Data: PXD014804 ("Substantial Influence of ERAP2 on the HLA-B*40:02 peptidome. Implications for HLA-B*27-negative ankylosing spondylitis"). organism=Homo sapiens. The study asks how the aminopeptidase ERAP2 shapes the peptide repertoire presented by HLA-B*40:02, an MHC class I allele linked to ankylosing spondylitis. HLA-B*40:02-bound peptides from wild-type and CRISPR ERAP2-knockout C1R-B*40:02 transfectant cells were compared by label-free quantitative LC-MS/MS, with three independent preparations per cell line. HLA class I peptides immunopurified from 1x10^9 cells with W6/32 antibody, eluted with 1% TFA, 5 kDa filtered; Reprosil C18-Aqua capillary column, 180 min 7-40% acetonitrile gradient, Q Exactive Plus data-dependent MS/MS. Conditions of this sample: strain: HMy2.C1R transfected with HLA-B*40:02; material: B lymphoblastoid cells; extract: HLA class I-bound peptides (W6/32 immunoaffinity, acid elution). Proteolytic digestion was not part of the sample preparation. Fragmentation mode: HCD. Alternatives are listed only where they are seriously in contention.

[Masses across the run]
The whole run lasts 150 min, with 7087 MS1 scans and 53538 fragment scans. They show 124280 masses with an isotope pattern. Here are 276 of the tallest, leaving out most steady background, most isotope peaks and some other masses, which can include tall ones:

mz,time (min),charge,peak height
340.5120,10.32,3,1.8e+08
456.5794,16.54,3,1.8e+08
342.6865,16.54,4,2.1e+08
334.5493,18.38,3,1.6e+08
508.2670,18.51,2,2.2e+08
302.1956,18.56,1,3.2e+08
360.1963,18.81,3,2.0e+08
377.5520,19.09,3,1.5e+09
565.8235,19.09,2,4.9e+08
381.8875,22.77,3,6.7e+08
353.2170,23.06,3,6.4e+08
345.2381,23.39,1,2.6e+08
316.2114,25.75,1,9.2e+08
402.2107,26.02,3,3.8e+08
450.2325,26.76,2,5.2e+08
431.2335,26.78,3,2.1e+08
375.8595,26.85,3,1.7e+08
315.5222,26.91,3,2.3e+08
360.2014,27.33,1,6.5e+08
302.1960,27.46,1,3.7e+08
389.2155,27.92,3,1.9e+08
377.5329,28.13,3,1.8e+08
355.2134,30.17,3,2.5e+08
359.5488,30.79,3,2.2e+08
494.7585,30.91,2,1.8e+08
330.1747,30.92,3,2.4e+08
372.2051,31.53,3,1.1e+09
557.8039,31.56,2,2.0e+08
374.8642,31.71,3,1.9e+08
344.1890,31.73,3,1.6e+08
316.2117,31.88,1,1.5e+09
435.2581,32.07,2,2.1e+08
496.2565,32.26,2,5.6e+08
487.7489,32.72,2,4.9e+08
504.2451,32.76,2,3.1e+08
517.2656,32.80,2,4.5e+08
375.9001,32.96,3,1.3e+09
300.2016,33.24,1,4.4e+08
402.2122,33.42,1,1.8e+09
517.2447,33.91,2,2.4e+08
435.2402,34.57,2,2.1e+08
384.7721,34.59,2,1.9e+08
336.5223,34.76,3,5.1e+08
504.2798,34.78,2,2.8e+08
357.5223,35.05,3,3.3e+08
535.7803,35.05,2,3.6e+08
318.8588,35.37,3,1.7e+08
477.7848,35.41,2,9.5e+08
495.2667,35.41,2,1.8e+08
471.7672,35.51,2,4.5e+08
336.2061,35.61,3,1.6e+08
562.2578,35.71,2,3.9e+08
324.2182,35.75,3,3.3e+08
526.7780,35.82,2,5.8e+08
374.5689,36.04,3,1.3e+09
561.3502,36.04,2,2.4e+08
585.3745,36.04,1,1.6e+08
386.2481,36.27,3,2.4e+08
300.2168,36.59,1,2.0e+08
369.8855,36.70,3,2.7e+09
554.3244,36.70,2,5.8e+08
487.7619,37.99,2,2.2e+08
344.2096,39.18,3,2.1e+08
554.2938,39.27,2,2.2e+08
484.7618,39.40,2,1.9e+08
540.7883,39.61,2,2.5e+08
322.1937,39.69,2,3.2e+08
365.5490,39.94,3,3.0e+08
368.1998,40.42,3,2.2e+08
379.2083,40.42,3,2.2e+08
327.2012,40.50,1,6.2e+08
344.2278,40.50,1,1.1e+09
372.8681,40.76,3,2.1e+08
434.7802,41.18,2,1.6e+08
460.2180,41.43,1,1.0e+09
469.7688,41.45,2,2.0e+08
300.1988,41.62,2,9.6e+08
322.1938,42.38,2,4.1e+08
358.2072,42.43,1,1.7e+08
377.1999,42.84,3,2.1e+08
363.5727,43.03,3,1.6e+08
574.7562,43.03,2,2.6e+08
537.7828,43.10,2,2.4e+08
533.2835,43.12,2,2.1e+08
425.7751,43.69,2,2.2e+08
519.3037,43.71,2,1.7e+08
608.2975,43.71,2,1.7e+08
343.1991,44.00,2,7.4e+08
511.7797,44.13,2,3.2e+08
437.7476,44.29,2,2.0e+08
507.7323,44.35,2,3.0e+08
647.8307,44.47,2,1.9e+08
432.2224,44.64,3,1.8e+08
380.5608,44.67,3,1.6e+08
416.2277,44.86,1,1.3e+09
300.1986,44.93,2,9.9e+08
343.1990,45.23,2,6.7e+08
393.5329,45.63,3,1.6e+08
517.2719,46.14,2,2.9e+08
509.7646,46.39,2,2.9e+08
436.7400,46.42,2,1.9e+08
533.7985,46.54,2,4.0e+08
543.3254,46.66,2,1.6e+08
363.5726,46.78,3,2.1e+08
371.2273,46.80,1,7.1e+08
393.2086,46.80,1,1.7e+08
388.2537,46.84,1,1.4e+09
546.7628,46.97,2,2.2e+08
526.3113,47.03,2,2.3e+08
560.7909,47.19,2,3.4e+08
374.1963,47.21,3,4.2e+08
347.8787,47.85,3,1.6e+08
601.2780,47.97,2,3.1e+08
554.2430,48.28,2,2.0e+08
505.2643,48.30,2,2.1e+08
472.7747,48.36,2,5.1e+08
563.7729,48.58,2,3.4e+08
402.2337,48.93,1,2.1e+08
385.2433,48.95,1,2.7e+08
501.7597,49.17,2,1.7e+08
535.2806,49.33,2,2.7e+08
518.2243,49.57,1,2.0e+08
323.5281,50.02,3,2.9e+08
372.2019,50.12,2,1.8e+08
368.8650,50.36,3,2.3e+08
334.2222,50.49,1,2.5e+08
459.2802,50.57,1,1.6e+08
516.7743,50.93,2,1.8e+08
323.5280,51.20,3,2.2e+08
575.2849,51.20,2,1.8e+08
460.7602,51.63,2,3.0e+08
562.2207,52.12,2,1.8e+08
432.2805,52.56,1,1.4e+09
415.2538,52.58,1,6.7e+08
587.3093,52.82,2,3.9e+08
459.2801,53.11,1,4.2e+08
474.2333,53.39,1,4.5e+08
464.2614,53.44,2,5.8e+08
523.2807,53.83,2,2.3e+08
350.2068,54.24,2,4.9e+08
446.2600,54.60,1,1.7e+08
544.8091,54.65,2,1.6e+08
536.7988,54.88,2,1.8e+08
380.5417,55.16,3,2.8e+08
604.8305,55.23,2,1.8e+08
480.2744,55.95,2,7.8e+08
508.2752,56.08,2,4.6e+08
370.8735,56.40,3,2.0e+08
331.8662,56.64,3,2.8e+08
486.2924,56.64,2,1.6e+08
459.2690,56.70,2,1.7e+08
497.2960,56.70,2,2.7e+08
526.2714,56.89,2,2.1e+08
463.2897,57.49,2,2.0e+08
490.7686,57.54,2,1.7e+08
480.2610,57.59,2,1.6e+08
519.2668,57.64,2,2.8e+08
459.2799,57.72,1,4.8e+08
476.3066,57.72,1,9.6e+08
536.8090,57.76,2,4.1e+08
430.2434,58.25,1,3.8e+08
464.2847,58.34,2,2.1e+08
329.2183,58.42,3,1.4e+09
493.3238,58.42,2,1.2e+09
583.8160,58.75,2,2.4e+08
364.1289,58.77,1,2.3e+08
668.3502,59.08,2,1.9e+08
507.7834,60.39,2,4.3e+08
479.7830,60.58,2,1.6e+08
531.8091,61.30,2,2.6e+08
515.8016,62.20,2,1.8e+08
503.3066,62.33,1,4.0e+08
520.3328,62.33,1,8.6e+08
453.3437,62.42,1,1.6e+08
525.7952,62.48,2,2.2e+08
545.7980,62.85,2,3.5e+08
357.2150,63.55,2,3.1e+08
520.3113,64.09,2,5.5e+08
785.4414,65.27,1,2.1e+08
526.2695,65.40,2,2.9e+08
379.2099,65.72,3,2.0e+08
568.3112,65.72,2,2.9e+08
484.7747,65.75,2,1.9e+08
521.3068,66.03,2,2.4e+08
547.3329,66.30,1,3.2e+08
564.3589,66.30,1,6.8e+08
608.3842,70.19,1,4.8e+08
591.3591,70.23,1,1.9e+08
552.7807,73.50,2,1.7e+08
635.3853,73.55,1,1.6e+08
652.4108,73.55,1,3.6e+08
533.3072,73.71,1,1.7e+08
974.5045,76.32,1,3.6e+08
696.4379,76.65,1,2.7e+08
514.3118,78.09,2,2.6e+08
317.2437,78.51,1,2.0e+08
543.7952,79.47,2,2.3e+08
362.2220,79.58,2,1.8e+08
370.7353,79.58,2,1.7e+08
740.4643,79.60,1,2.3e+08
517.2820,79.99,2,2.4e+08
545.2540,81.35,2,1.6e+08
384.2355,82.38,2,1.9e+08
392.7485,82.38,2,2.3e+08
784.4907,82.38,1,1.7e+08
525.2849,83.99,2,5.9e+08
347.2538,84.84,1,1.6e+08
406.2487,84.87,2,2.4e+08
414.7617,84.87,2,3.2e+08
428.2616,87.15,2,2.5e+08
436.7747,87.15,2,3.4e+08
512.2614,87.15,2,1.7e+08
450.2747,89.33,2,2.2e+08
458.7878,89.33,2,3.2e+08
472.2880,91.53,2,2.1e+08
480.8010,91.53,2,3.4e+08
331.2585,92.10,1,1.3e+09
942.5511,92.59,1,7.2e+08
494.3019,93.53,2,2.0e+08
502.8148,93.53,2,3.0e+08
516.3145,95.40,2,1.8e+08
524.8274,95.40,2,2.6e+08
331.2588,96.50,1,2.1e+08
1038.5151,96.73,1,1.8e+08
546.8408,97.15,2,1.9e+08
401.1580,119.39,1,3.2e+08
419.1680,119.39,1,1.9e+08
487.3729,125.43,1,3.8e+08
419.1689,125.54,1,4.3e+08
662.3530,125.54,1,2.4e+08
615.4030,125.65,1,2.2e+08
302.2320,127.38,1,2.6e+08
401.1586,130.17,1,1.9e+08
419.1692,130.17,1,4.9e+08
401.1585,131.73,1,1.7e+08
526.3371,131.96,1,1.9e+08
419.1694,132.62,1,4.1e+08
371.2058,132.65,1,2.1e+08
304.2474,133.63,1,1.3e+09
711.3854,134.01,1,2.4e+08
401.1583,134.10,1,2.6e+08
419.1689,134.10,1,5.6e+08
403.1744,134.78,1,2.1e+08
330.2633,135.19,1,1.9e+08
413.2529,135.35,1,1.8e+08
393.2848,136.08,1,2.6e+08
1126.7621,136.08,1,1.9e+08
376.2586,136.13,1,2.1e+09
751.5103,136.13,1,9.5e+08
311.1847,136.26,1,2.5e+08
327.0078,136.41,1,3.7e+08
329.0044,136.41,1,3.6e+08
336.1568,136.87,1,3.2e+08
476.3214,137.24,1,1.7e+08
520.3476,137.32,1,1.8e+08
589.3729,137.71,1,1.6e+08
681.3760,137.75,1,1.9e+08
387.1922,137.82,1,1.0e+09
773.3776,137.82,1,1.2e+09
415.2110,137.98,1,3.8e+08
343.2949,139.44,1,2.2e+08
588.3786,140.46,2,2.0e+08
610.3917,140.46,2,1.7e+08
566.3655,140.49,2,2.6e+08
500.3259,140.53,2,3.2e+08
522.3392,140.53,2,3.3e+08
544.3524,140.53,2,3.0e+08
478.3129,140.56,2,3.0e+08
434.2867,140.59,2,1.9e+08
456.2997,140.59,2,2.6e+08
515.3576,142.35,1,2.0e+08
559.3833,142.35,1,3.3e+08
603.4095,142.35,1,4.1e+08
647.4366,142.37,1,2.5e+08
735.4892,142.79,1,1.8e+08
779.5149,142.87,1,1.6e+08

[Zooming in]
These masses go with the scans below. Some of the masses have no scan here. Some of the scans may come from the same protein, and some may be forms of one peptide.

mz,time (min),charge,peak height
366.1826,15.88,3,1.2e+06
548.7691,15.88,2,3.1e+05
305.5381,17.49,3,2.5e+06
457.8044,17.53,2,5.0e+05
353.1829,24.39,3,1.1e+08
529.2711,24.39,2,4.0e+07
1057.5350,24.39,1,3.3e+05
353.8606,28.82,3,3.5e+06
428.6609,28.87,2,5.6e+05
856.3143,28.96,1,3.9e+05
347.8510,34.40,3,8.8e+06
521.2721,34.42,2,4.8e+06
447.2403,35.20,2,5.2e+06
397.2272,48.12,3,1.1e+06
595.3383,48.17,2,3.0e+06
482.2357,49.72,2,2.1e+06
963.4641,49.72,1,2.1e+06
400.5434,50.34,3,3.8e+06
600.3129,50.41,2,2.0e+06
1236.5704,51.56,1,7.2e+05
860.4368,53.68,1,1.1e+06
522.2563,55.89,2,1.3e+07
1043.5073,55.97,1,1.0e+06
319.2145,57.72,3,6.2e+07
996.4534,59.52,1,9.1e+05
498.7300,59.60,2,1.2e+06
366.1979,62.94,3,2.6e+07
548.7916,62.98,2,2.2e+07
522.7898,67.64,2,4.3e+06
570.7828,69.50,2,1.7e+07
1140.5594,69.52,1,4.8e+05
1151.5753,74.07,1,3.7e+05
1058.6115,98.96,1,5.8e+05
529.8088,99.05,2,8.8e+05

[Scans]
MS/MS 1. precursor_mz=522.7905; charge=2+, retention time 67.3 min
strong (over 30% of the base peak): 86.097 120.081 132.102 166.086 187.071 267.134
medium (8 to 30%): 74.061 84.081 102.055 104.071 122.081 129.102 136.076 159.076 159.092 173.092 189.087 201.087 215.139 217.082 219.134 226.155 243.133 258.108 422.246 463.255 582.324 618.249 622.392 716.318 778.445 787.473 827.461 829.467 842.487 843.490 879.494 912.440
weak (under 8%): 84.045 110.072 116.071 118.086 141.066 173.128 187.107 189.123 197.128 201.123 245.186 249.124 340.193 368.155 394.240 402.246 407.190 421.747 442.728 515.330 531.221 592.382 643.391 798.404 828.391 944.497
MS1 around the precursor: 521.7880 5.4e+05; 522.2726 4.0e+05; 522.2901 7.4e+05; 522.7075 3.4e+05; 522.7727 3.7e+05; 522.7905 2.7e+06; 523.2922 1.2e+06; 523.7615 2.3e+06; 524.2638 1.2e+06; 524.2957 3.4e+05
Marked peaks:
y_1 166.086
y_2 267.134
y_4 463.255
y_7 787.473
y_7 2+ 394.240
b_2 187.071
b_3 258.108
b_6 582.324
b_7 2+ 340.193
b_8 778.445
b_9 879.494
y_2-H2O 249.124
a_2 159.076
internal PKVPVT 622.392
T immonium 74.061
E-H2O immonium 84.045
K-NH3 immonium 84.081
E immonium 102.055
F immonium 120.081
Sequence: GEAPKVPVTF
Confidence: confident, 99%
Alternative assignments: none
Apparently also in the isolation window: TEHYSPLSL, charge 2, m/z 523.76; its peaks: y_1 132.102, y_2 219.134, b_3 368.155, b_4 531.221, b_5 618.249, b_7 828.391

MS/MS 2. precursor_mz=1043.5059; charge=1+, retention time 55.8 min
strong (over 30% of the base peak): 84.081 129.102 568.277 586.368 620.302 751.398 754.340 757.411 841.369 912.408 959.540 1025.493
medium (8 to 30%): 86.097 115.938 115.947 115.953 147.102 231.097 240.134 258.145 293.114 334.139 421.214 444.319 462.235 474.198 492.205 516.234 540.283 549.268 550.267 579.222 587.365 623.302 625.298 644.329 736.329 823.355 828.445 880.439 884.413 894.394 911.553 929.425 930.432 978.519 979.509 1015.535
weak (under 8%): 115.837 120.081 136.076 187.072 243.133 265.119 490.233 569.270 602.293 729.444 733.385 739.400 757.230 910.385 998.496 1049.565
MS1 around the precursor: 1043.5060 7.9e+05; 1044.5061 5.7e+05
Marked peaks:
y_6 623.302
y_7 751.398
y_8 880.439
b_2 293.114
b_4 568.277
b_5 625.298
b_6 754.340
b_7 841.369
b_8 912.408
y_7-H2O 733.385
b_4-H2O 550.267
b_6-H2O 736.329
b_7-H2O 823.355
b_8-H2O 894.394
a_2 265.119
a_4 540.283
a_8 884.413
parent-H2O 1025.493
internal GE 187.072
internal EK-H2O 240.134
internal EK 258.145
internal FGE 334.139
internal EKFG 462.235
K-NH3 immonium 84.081
L/I immonium 86.097
F immonium 120.081
Y immonium 136.076
Sequence: YEKFGESAL
Confidence: confident, 99%
Alternative assignments: none

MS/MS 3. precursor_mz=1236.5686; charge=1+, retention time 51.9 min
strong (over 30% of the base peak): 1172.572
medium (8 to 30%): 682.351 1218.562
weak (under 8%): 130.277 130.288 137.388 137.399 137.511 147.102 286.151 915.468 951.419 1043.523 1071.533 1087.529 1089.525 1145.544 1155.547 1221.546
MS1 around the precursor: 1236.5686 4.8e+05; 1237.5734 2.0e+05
Marked peaks:
y_9 951.419
b_2 286.151
b_6 682.351
b_10 1071.533
a_10 1043.523
parent-CH4SO 1172.572
parent-H2O 1218.562
Sequence: REPALDGGFQM(+15.99)
Confidence: fairly confident, 90%
Alternative assignments: none

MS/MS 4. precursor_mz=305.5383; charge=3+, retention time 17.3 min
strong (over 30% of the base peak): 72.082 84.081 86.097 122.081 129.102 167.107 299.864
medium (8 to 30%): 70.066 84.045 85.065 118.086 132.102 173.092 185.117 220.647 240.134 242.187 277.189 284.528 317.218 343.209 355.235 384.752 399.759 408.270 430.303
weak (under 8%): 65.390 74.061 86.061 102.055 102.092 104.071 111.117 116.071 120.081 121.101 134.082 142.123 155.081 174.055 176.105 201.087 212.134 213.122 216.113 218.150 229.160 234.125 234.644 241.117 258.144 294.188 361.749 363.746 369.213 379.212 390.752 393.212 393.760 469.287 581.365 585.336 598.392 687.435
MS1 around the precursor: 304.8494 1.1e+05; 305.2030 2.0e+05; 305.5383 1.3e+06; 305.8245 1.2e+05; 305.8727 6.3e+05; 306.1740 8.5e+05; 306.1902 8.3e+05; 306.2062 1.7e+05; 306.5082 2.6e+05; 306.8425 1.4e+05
Marked peaks:
y_1 118.086
y_3 317.218
y_4 430.303
y_7 2+ 393.760
b_2 258.144
b_5 598.392
b_6 2+ 363.746
y_7-H2O 2+ 384.752
b_2-H2O 240.134
b_2-NH3 241.117
b_3-NH3 369.213
b_4-NH3 2+ 234.644
b_5-NH3 581.365
b_6-NH3 2+ 355.235
b_7-NH3 2+ 390.752
parent-NH3 3+ 299.864
V immonium 72.082
E-H2O immonium 84.045
K-NH3 immonium 84.081
L/I immonium 86.097
E immonium 102.055
Sequence: KEKVIKAV
Confidence: confident, 99%
Alternative assignments: none

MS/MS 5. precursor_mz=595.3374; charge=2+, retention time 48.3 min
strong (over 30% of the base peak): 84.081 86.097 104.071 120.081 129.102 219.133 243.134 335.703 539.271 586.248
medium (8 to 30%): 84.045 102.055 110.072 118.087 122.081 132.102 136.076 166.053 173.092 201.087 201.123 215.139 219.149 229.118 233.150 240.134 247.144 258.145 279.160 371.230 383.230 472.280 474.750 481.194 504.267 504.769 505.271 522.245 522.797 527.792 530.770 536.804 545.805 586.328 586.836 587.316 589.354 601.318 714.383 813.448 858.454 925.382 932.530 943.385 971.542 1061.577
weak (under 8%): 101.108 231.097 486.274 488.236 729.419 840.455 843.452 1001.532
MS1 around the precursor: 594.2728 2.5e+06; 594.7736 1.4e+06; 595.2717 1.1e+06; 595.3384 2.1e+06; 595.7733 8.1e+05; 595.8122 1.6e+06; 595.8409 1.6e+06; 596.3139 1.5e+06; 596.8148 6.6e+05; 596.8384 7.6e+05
Marked peaks:
y_1 118.087
y_2 219.133
y_5 589.354
y_8 932.530
y_9 1061.577
b_2 258.145
b_4 488.236
b_5 601.318
b_6 729.419
b_7 858.454
b_8 971.542
b_8 2+ 486.274
b_9 2+ 536.804
y_2-H2O 201.123
b_2-H2O 240.134
b_7-H2O 840.455
b_9-H2O 2+ 527.792
a_1 101.108
parent-H2O 2+ 586.328
internal EIK 371.230
internal TEIK 472.280
E-H2O immonium 84.045
K-NH3 immonium 84.081
L/I immonium 86.097
E immonium 102.055
Sequence: KETEIKEITV
Confidence: confident, 99%
Alternative assignments: none

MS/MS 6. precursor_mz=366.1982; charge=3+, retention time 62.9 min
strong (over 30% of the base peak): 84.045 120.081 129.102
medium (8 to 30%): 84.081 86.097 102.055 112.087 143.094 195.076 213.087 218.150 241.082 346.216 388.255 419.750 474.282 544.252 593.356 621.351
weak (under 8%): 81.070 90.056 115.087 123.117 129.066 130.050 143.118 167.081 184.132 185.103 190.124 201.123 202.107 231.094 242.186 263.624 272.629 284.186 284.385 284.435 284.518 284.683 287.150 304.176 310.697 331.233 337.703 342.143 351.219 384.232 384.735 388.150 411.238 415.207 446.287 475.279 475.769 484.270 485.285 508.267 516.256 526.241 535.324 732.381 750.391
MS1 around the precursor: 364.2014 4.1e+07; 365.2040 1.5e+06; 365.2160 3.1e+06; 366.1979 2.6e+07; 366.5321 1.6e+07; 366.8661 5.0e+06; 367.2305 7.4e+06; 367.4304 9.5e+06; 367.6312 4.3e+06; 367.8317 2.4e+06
Marked peaks:
y_1 90.056
y_2 218.150
y_3 331.233
y_4 388.255
y_5 535.324
y_6 2+ 346.216
y_7 2+ 419.750
y_8 2+ 484.270
y_2-NH3 201.123
y_6-NH3 2+ 337.703
y_7-NH3 2+ 411.238
b_2-H2O 241.082
b_3-H2O 388.150
b_4-H2O 544.252
b_4-H2O 2+ 272.629
a_1 102.055
a_2 231.094
internal IK 242.186
internal FR 304.176
internal RFGI 474.282
internal FRFG 508.267
E-H2O immonium 84.045
K-NH3 immonium 84.081
L/I immonium 86.097
R-NH3 immonium 112.087
F immonium 120.081
Sequence: EEFRFGIKA
Confidence: confident, 99%
Alternative assignments: none

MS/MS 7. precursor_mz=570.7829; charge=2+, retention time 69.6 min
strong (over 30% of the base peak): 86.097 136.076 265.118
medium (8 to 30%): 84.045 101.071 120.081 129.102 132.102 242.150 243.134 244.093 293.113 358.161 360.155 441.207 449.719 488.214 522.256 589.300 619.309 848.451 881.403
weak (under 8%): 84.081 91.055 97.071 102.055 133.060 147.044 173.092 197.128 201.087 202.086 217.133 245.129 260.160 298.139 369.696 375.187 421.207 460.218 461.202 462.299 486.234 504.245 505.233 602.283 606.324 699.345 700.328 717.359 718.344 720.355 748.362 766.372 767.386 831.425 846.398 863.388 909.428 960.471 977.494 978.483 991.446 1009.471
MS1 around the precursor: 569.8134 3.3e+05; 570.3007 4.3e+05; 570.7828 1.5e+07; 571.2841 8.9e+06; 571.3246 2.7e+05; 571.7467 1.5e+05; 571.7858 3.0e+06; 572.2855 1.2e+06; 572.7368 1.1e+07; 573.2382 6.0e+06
Marked peaks:
y_1 132.102
y_2 260.160
y_3 375.187
y_6 720.355
y_7 848.451
y_8 977.494
b_2 293.113
b_3 421.207
b_4 522.256
b_5 619.309
b_6 766.372
b_7 881.403
b_7 2+ 441.207
b_8 1009.471
b_8 2+ 505.233
y_2-H2O 242.150
y_2-NH3 243.134
y_3-NH3 358.161
y_7-NH3 831.425
y_8-NH3 960.471
b_4-H2O 504.245
b_5-NH3 602.283
b_6-H2O 748.362
b_7-H2O 863.388
b_8-H2O 991.446
a_2 265.118
internal PF-CO 217.133
internal DQ 244.093
internal PF 245.129
internal PFD 360.155
internal TPFD 461.202
internal PFDQ 488.214
E-H2O immonium 84.045
K-NH3 immonium 84.081
L/I immonium 86.097
Q immonium 101.071
E immonium 102.055
F immonium 120.081
Y immonium 136.076
Sequence: YEKTPFDQL
Confidence: confident, 99%
Alternative assignments: none

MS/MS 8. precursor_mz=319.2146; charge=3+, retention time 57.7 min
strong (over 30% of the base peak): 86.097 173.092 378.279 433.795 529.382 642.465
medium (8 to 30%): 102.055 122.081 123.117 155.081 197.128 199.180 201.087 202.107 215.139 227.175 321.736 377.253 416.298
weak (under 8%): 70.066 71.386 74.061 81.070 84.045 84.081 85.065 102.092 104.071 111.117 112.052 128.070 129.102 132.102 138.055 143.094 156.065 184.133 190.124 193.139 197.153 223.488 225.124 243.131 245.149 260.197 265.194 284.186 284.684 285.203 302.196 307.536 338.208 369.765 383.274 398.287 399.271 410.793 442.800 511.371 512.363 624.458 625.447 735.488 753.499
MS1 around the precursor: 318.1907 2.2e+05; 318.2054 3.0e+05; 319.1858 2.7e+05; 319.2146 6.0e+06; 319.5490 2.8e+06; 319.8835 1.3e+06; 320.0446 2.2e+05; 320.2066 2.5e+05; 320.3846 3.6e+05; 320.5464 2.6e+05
Marked peaks:
y_3 416.298
y_4 529.382
y_4 2+ 265.194
y_5 642.465
y_5 2+ 321.736
y_6 2+ 378.279
y_7 2+ 442.800
b_2 201.087
y_2-H2O 285.203
y_3-H2O 398.287
y_3-NH3 399.271
y_4-H2O 511.371
y_6-NH3 2+ 369.765
y_7-H2O 2+ 433.795
a_2 173.092
internal LL-CO 199.180
internal LL 227.175
E-H2O immonium 84.045
K-NH3 immonium 84.081
L/I immonium 86.097
E immonium 102.055
Sequence: AELLILKR
Confidence: fairly confident, 95%
Alternative assignments: none

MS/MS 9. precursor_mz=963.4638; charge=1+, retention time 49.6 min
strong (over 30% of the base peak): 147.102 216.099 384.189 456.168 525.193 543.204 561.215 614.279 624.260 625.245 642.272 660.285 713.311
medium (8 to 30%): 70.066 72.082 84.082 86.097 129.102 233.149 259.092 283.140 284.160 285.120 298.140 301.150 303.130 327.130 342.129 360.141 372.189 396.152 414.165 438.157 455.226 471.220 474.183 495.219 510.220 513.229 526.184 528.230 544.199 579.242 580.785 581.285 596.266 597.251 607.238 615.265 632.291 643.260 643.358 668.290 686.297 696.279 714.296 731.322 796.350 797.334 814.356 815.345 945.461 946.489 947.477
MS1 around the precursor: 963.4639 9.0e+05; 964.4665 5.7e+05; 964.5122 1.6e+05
Marked peaks:
y_2 233.149
b_2 259.092
b_3 360.141
b_4 474.183
b_5 561.215
b_6 660.285
b_7 731.322
b_4-H2O 456.168
b_5-H2O 543.204
b_6-H2O 642.272
b_6-NH3 643.260
b_7-H2O 713.311
b_7-NH3 714.296
b_8-H2O 814.356
b_8-NH3 815.345
a_6 632.291
internal NSV-H2O 283.140
internal TNS-H2O 285.120
internal NSV 301.150
internal TNS 303.130
internal NSVA 372.189
V immonium 72.082
L/I immonium 86.097
Sequence: EETNSVATL
Confidence: confident, 99%
Alternative assignments: none

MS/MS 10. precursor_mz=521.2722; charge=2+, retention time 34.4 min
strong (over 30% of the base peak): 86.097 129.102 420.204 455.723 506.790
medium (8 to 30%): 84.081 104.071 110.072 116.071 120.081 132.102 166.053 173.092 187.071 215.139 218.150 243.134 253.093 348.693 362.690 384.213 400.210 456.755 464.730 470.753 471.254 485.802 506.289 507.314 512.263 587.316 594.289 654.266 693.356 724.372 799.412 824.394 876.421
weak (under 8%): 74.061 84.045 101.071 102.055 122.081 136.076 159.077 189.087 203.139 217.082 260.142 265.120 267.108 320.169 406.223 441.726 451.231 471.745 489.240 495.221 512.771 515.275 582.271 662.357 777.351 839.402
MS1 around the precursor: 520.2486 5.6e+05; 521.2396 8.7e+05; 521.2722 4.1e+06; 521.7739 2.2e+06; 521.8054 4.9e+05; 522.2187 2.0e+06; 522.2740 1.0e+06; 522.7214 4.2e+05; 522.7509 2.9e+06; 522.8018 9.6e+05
Marked peaks:
y_2 218.150
y_6 662.357
y_7 799.412
y_7 2+ 400.210
y_8 2+ 464.730
b_2 243.134
b_4 495.221
b_5 594.289
b_6 693.356
b_7 824.394
y_8-H2O 2+ 455.723
a_2 215.139
parent-H2O 2+ 512.263
internal HDVV 451.231
E-H2O immonium 84.045
K-NH3 immonium 84.081
L/I immonium 86.097
E immonium 102.055
H immonium 110.072
Sequence: IEHDVVMKA
Confidence: confident, 99%
Alternative assignments: none

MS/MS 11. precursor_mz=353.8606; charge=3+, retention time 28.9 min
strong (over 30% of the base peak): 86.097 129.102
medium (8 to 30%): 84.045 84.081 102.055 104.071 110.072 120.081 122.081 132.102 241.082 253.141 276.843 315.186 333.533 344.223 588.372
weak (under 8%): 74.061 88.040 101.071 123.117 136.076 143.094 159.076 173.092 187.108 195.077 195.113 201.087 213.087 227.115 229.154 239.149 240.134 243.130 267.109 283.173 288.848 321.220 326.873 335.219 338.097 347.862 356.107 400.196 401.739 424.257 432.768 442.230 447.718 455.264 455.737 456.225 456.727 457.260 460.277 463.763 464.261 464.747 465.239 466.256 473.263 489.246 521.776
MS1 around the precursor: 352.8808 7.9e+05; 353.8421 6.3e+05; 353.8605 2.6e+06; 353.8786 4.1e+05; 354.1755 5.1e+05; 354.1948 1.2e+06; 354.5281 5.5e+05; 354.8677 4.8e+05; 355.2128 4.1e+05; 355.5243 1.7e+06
Marked peaks:
y_1 132.102
y_4 460.277
y_5 588.372
y_6 2+ 344.223
y_7 2+ 401.739
y_8 2+ 466.256
b_8 2+ 464.747
y_2-H2O 243.130
y_6-H2O 2+ 335.219
y_8-H2O 2+ 457.260
b_2-NH3 241.082
b_3-NH3 356.107
b_8-H2O 2+ 455.737
b_8-NH3 2+ 456.225
a_1 101.071
parent-H2O 3+ 347.862
E-H2O immonium 84.045
K-NH3 immonium 84.081
L/I immonium 86.097
D immonium 88.040
E immonium 102.055
Sequence: QEDVKKAEL
Confidence: confident, 99%
Alternative assignments: none

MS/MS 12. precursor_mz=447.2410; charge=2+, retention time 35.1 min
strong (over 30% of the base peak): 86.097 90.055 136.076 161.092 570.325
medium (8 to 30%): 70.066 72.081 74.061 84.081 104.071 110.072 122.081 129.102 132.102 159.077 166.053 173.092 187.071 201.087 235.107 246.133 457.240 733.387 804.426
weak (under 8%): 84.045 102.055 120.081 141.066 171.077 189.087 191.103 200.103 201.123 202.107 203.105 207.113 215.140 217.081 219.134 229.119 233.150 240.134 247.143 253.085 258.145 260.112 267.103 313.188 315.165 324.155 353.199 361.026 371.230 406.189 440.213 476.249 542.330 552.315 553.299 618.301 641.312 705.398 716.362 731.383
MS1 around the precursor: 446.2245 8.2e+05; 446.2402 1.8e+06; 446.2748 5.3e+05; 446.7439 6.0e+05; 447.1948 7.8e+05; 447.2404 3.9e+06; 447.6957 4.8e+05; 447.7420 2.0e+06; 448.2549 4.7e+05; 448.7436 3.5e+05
Marked peaks:
y_1 90.055
y_2 161.092
y_3 324.155
b_2 258.145
b_4 457.240
b_5 570.325
b_6 733.387
b_7 804.426
b_2-H2O 240.134
b_4-NH3 440.213
b_5-H2O 552.315
b_5-NH3 553.299
b_6-NH3 716.362
a_5 542.330
a_6 705.398
internal EA-CO 173.092
internal AQ 200.103
internal EA 201.087
internal YA-CO 207.113
internal YA 235.107
internal AQL 313.188
internal AQLY 476.249
E-H2O immonium 84.045
K-NH3 immonium 84.081
L/I immonium 86.097
E immonium 102.055
Y immonium 136.076
Sequence: KEAQLYAA
Confidence: confident, 99%
Alternative assignments: none

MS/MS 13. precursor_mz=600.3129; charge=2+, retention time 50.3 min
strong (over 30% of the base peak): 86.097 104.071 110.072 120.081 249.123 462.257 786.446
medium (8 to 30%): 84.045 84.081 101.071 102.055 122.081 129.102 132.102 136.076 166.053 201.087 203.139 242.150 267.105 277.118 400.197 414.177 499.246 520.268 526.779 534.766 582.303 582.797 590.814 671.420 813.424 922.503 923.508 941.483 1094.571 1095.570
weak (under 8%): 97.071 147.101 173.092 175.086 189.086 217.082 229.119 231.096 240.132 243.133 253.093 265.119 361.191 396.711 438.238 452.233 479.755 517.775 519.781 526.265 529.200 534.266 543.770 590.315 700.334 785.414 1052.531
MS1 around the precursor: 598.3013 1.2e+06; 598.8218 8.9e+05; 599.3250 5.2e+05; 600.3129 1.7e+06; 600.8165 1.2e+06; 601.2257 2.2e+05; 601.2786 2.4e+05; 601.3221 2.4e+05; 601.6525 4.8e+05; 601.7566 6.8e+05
Marked peaks:
y_1 132.102
y_2 203.139
y_6 671.420
y_7 786.446
y_8 923.508
y_8 2+ 462.257
y_9 2+ 526.779
b_2 277.118
b_3 414.177
b_4 529.200
b_8 2+ 499.246
b_9 2+ 534.766
y_9-H2O 2+ 517.775
a_2 249.123
internal IQ 242.150
internal HD 253.093
E-H2O immonium 84.045
L/I immonium 86.097
Q immonium 101.071
E immonium 102.055
H immonium 110.072
F immonium 120.081
Sequence: FEHDARIQAL
Confidence: confident, 99%
Alternative assignments: none

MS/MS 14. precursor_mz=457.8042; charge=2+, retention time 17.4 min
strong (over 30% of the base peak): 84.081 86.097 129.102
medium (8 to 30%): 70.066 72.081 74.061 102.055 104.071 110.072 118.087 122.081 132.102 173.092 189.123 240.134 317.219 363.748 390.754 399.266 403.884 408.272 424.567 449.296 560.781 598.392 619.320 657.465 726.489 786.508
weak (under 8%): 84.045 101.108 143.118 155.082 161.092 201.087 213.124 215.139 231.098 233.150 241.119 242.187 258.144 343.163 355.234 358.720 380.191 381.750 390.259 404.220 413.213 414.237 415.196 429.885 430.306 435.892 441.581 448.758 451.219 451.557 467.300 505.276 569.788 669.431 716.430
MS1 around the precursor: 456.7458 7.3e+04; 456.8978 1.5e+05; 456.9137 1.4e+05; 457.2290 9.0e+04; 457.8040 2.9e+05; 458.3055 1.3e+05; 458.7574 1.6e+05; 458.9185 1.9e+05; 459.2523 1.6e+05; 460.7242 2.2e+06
The same neutral mass as scan 4, in a different charge state and at about the same time. Shared peaks include that scan's b_2, b_5, b_6 2+, y_1, y_3 and y_4.
Marked peaks:
y_1 118.087
y_2 189.123
y_3 317.219
y_4 430.306
y_6 657.465
y_7 786.508
b_2 258.144
b_5 598.392
b_6 726.489
b_6 2+ 363.748
b_7 2+ 399.266
b_2-H2O 240.134
b_2-NH3 241.119
b_4-H2O 467.300
b_6-NH3 2+ 355.234
b_7-H2O 2+ 390.259
b_7-NH3 2+ 390.754
a_1 101.108
parent-NH3 2+ 449.296
V immonium 72.081
E-H2O immonium 84.045
K-NH3 immonium 84.081
L/I immonium 86.097
E immonium 102.055
Sequence: KEKVIKAV
Confidence: confident, 99%
Alternative assignments: none

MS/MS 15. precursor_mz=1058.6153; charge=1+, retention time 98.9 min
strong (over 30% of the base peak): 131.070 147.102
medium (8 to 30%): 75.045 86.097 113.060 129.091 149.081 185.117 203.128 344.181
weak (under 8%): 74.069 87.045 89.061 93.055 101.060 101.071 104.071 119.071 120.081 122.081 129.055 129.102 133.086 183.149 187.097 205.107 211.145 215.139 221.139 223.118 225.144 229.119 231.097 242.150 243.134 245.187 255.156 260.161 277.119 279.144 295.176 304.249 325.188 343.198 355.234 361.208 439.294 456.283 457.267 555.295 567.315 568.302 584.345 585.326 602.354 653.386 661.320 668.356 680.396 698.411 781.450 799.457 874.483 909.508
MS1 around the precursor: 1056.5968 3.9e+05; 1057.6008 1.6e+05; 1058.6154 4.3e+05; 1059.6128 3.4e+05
Marked peaks:
y_2 260.161
y_3 361.208
y_5 602.354
b_2 231.097
b_3 344.181
b_4 457.267
b_5 585.326
b_6 698.411
b_7 799.457
y_2-H2O 242.150
y_3-H2O 343.198
y_4-H2O 456.283
y_5-H2O 584.345
b_5-H2O 567.315
b_5-NH3 568.302
b_6-H2O 680.396
b_7-H2O 781.450
b_8-H2O 909.508
L/I immonium 86.097
Q immonium 101.071
Sequence: TELLQLTQL
Confidence: fairly confident, 90%
Alternative assignments: none

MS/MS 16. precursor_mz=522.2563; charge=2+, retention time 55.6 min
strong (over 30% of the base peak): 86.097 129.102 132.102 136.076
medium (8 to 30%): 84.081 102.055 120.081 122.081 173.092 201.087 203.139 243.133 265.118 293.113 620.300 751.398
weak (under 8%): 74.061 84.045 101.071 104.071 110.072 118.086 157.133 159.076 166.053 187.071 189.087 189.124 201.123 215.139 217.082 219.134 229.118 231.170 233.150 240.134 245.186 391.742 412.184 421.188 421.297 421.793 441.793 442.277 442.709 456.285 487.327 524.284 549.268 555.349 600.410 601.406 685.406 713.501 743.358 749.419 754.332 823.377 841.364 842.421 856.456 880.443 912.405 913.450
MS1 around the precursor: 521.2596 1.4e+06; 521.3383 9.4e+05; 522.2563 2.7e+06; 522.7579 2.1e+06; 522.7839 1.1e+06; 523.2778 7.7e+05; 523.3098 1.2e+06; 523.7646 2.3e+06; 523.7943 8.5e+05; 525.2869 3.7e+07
The same neutral mass as scan 2, in a different charge state and at about the same time. The peaks in common include that scan's b_2, b_6, b_7, b_8, y_7 and y_8.
Marked peaks:
y_1 132.102
y_2 203.139
y_7 751.398
y_8 880.443
b_2 293.113
b_6 754.332
b_7 841.364
b_7 2+ 421.188
b_8 912.405
b_7-H2O 2+ 412.184
a_2 265.118
internal SA 159.076
internal GE 187.071
internal ES-CO 189.087
internal ES 217.082
E-H2O immonium 84.045
K-NH3 immonium 84.081
L/I immonium 86.097
E immonium 102.055
F immonium 120.081
Y immonium 136.076
Sequence: YEKFGESAL
Confidence: confident, 99%
Alternative assignments: none

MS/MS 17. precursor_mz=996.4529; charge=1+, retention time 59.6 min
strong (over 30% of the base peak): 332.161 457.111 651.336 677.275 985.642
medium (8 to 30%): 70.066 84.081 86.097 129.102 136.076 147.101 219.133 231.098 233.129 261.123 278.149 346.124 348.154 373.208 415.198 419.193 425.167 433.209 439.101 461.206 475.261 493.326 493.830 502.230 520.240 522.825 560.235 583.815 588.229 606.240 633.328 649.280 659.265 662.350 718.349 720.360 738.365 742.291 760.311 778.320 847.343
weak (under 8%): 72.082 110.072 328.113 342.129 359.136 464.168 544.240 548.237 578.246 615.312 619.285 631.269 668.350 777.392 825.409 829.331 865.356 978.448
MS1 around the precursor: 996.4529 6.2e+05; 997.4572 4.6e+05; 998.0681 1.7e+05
Marked peaks:
y_2 219.133
y_6 651.336
y_7 738.365
b_3 346.124
b_5 606.240
b_6 677.275
b_7 778.320
b_8 865.356
y_4-H2O 373.208
y_6-H2O 633.328
y_7-H2O 720.360
b_4-H2O 425.167
b_5-H2O 588.229
b_6-H2O 659.265
b_7-H2O 760.311
b_8-H2O 847.343
a_2 231.098
a_5 578.246
a_6 649.280
parent-H2O 978.448
internal PYA 332.161
internal SPY 348.154
internal SPYA 419.193
internal PYAT 433.209
internal PYATS 520.240
P immonium 70.066
L/I immonium 86.097
Y immonium 136.076
Sequence: EESPYATSL
Confidence: confident, 99%
Alternative assignments: none

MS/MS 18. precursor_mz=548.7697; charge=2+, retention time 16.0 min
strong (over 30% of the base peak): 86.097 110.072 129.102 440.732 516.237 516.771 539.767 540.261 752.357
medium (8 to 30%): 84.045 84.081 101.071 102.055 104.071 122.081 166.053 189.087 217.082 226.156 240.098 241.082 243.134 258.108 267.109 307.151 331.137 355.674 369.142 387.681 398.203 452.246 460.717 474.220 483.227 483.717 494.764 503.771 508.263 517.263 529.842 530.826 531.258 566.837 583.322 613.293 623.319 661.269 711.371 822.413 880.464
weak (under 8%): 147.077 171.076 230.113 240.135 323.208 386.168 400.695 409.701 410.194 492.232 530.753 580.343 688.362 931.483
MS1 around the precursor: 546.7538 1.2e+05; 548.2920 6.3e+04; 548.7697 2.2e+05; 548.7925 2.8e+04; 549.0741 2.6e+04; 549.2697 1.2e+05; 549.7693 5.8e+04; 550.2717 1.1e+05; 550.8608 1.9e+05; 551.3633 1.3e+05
Marked peaks:
y_1 166.053
y_5 623.319
y_6 752.357
y_7 880.464
y_7 2+ 440.732
b_2 217.082
b_4 474.220
b_7 2+ 409.701
b_8 931.483
y_6-CH4SO 688.362
b_7-H2O 2+ 400.695
a_2 189.087
parent-CH4SO 2+ 516.771
parent-H2O 2+ 539.767
E-H2O immonium 84.045
K-NH3 immonium 84.081
L/I immonium 86.097
E immonium 102.055
Sequence: SEKETRSIM(+15.99)
Confidence: confident, 99%
Alternative assignments: none

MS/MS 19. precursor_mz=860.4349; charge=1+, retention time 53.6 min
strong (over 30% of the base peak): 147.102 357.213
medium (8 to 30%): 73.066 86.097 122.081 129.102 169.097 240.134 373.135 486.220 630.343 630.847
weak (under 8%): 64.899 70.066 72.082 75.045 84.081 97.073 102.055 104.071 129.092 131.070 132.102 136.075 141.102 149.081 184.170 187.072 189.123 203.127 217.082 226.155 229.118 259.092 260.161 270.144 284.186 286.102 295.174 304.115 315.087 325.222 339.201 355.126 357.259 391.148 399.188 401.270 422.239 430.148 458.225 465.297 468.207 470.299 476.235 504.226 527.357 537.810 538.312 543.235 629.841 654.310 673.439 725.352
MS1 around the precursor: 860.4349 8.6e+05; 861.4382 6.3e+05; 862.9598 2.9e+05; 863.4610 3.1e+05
Marked peaks:
y_2 189.123
y_3 260.161
y_4 357.213
y_5 470.299
b_2 217.082
b_3 304.115
b_4 391.148
b_5 504.226
y_4-H2O 339.201
b_4-H2O 373.135
b_5-H2O 486.220
b_7-H2O 654.310
b_8-H2O 725.352
a_5 476.235
internal PAA 240.134
P immonium 70.066
V immonium 72.082
L/I immonium 86.097
E immonium 102.055
Sequence: SESSLPAAV
Confidence: confident, 99%
Alternative assignments: none

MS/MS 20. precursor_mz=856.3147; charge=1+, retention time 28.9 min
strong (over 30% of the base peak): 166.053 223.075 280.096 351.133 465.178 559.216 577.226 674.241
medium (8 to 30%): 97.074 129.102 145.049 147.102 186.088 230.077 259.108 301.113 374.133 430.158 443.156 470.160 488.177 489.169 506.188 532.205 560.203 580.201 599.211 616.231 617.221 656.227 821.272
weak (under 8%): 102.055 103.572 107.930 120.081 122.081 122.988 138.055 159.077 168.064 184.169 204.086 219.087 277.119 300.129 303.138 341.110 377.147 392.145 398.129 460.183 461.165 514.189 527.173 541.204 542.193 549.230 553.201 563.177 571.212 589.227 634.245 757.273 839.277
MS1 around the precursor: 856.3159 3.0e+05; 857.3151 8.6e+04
Marked peaks:
y_1 166.053
y_2 223.075
y_3 280.096
y_4 351.133
y_5 465.178
y_6 580.201
b_2 277.119
b_3 392.145
b_4 506.188
b_5 577.226
b_6 634.245
y_2-CH4SO 159.077
y_6-NH3 563.177
b_4-H2O 488.177
b_5-H2O 559.216
b_5-NH3 560.203
b_6-H2O 616.231
b_6-NH3 617.221
b_7-NH3 674.241
a_1 102.055
a_5 549.230
internal NA 186.088
internal DN 230.077
internal NAGG 300.129
internal DNA 301.113
internal FDN 377.147
F immonium 120.081
Sequence: EFDNAGGM(+15.99)
Confidence: confident, 99%
Alternative assignments: none

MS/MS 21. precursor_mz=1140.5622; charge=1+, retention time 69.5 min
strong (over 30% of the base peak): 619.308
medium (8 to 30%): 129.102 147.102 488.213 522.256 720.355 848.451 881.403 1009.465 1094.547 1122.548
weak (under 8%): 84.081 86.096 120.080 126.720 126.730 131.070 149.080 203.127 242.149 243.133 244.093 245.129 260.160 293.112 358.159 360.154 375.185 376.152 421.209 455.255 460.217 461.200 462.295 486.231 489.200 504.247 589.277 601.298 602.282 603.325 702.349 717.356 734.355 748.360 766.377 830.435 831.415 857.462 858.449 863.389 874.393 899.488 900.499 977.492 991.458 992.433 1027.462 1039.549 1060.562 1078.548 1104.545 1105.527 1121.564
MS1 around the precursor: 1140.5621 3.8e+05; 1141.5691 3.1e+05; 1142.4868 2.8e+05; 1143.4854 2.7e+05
The same neutral mass as scan 7, at another charge and at about the same time. Recurring here: that scan's b_6, b_7, b_8, y_2, y_3, y_6, y_7 and y_8.
Marked peaks:
y_2 260.160
y_3 375.185
y_6 720.355
y_7 848.451
y_8 977.492
b_2 293.112
b_3 421.209
b_4 522.256
b_5 619.308
b_6 766.377
b_7 881.403
b_8 1009.465
y_2-H2O 242.149
y_6-H2O 702.349
y_7-H2O 830.435
b_4-H2O 504.247
b_5-H2O 601.298
b_5-NH3 602.282
b_6-H2O 748.360
b_7-H2O 863.389
b_8-H2O 991.458
b_8-NH3 992.433
parent-H2O 1122.548
internal DQ 244.093
internal PF 245.129
internal PFD 360.154
internal TPFD 461.200
internal PFDQ 488.213
K-NH3 immonium 84.081
L/I immonium 86.096
F immonium 120.080
Sequence: YEKTPFDQL
Confidence: confident, 99%
Alternative assignments: none

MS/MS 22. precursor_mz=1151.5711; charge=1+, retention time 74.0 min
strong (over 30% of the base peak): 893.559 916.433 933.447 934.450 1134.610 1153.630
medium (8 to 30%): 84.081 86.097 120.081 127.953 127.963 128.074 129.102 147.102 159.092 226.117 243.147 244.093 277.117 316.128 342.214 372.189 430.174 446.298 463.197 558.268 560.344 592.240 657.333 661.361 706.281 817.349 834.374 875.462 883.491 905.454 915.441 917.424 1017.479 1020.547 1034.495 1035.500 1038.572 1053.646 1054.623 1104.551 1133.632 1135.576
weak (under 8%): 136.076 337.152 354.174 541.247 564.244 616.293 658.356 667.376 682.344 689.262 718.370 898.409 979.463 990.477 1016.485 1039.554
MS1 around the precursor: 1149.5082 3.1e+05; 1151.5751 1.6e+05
Marked peaks:
y_4 446.298
y_5 560.344
y_7 875.462
b_2 277.117
b_3 463.197
b_4 592.240
b_5 706.281
b_6 834.374
b_7 933.447
b_8 1034.495
b_5-NH3 689.262
b_6-NH3 817.349
b_7-H2O 915.441
b_8-H2O 1016.485
a_4 564.244
a_7 905.454
internal NKV 342.214
internal ENK 372.189
internal WEN 430.174
internal WENK 558.268
K-NH3 immonium 84.081
F immonium 120.081
W immonium 159.092
b_7 isotope 934.450
Sequence: FEWENKVTV
Confidence: confident, 99%
Alternative assignments: none

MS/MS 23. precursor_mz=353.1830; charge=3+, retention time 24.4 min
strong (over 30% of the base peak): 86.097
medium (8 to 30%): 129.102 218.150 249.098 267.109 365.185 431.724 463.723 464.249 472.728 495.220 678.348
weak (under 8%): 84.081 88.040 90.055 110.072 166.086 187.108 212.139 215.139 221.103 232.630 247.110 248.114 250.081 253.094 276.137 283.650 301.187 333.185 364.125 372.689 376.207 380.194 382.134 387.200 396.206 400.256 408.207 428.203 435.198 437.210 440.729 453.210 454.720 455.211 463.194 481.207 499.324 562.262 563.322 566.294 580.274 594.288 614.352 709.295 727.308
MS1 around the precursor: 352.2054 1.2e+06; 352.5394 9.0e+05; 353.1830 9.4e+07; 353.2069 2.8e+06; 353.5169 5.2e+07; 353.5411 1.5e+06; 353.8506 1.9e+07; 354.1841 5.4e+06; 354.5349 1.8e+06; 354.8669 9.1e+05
Relative to scan 10, this peptide measures about 16.00 Da heavier. Shared peaks include scan 10's b_4, b_5 and y_2. Moved by the same mass, divided by the ion's charge: scan 10's y_6 to 678.348, y_7 2+ to 408.207, y_8 2+ to 472.728.
Marked peaks:
y_1 90.055
y_2 218.150
y_3 365.185
y_4 464.249
y_4 2+ 232.630
y_5 563.322
y_6 678.348
y_7 2+ 408.207
y_8 2+ 472.728
b_3 380.194
b_4 495.220
b_4 2+ 248.114
b_5 594.288
y_3-CH4SO 301.187
y_4-CH4SO 400.256
y_5-CH4SO 499.324
y_6-CH4SO 614.352
y_7-CH4SO 2+ 376.207
y_8-CH4SO 2+ 440.729
y_8-H2O 2+ 463.723
a_2 215.139
a_5 566.294
internal VM(+15.99) 247.110
internal EH-H2O 249.098
internal HD 253.094
internal EH 267.109
internal M(+15.99)K 276.137
internal EHD-H2O 364.125
internal EHD 382.134
internal EHDV 481.207
K-NH3 immonium 84.081
L/I immonium 86.097
D immonium 88.040
H immonium 110.072
Sequence: IEHDVVM(+15.99)KA
Confidence: confident, 99%
Alternative assignments: none

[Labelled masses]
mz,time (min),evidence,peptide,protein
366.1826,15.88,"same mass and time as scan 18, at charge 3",SEKETRSIM(+15.99),PHKG2
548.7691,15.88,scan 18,SEKETRSIM(+15.99),PHKG2
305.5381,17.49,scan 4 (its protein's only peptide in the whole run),KEKVIKAV,MAT2A (rests on one peptide)
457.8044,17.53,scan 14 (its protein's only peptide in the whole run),KEKVIKAV,MAT2A (rests on one peptide)
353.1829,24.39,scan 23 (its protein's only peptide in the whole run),IEHDVVM(+15.99)KA,C19orf53 (rests on one peptide)
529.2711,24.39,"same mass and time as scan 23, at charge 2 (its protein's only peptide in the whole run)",IEHDVVM(+15.99)KA,C19orf53 (rests on one peptide)
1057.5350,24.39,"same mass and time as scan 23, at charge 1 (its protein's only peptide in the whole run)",IEHDVVM(+15.99)KA,C19orf53 (rests on one peptide)
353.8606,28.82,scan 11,QEDVKKAEL,HAUS1
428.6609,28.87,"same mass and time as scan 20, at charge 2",EFDNAGGM(+15.99),PPP1CB
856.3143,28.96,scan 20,EFDNAGGM(+15.99),PPP1CB
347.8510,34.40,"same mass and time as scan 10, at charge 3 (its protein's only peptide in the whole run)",IEHDVVMKA,C19orf53 (rests on one peptide)
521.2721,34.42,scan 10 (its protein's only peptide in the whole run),IEHDVVMKA,C19orf53 (rests on one peptide)
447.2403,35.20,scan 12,KEAQLYAA,NASP
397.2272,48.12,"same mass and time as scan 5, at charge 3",KETEIKEITV,HMMR
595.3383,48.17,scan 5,KETEIKEITV,HMMR
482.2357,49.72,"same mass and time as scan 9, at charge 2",EETNSVATL,TASL
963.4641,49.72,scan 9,EETNSVATL,TASL
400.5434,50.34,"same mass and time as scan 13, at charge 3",FEHDARIQAL,FBXW8
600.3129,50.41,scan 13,FEHDARIQAL,FBXW8
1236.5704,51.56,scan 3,REPALDGGFQM(+15.99),EID1
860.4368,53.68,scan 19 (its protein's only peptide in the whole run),SESSLPAAV,PRAM1 (rests on one peptide)
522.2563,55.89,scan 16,YEKFGESAL,HPS5
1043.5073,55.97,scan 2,YEKFGESAL,HPS5
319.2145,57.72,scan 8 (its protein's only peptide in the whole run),AELLILKR,POLQ (rests on one peptide)
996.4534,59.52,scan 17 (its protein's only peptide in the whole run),EESPYATSL,LYSMD2 (rests on one peptide)
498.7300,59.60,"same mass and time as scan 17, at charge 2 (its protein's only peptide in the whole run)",EESPYATSL,LYSMD2 (rests on one peptide)
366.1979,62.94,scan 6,EEFRFGIKA,HAUS1
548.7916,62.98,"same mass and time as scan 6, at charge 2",EEFRFGIKA,HAUS1
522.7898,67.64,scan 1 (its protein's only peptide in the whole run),GEAPKVPVTF,ZNF282 (or a close relative) (rests on one peptide)
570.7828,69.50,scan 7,YEKTPFDQL,EID1
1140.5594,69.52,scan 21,YEKTPFDQL,EID1
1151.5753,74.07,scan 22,FEWENKVTV,COPB1
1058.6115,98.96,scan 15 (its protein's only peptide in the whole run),TELLQLTQL,LRSAM1 (rests on one peptide)
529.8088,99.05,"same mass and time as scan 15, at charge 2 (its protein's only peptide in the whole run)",TELLQLTQL,LRSAM1 (rests on one peptide)

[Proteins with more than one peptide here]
- Scans 3, 7 and 21: 2 peptides of EP300-interacting inhibitor of differentiation 1 (EID1, Q9Y6B2). These scans cover residues 139-149 and 151-159 of its 187 residues.
- Scans 6 and 11: 2 peptides of HAUS augmin-like complex subunit 1 (HAUS1, Q96CS2). These scans cover residues 158-166 and 190-198 of its 278 residues.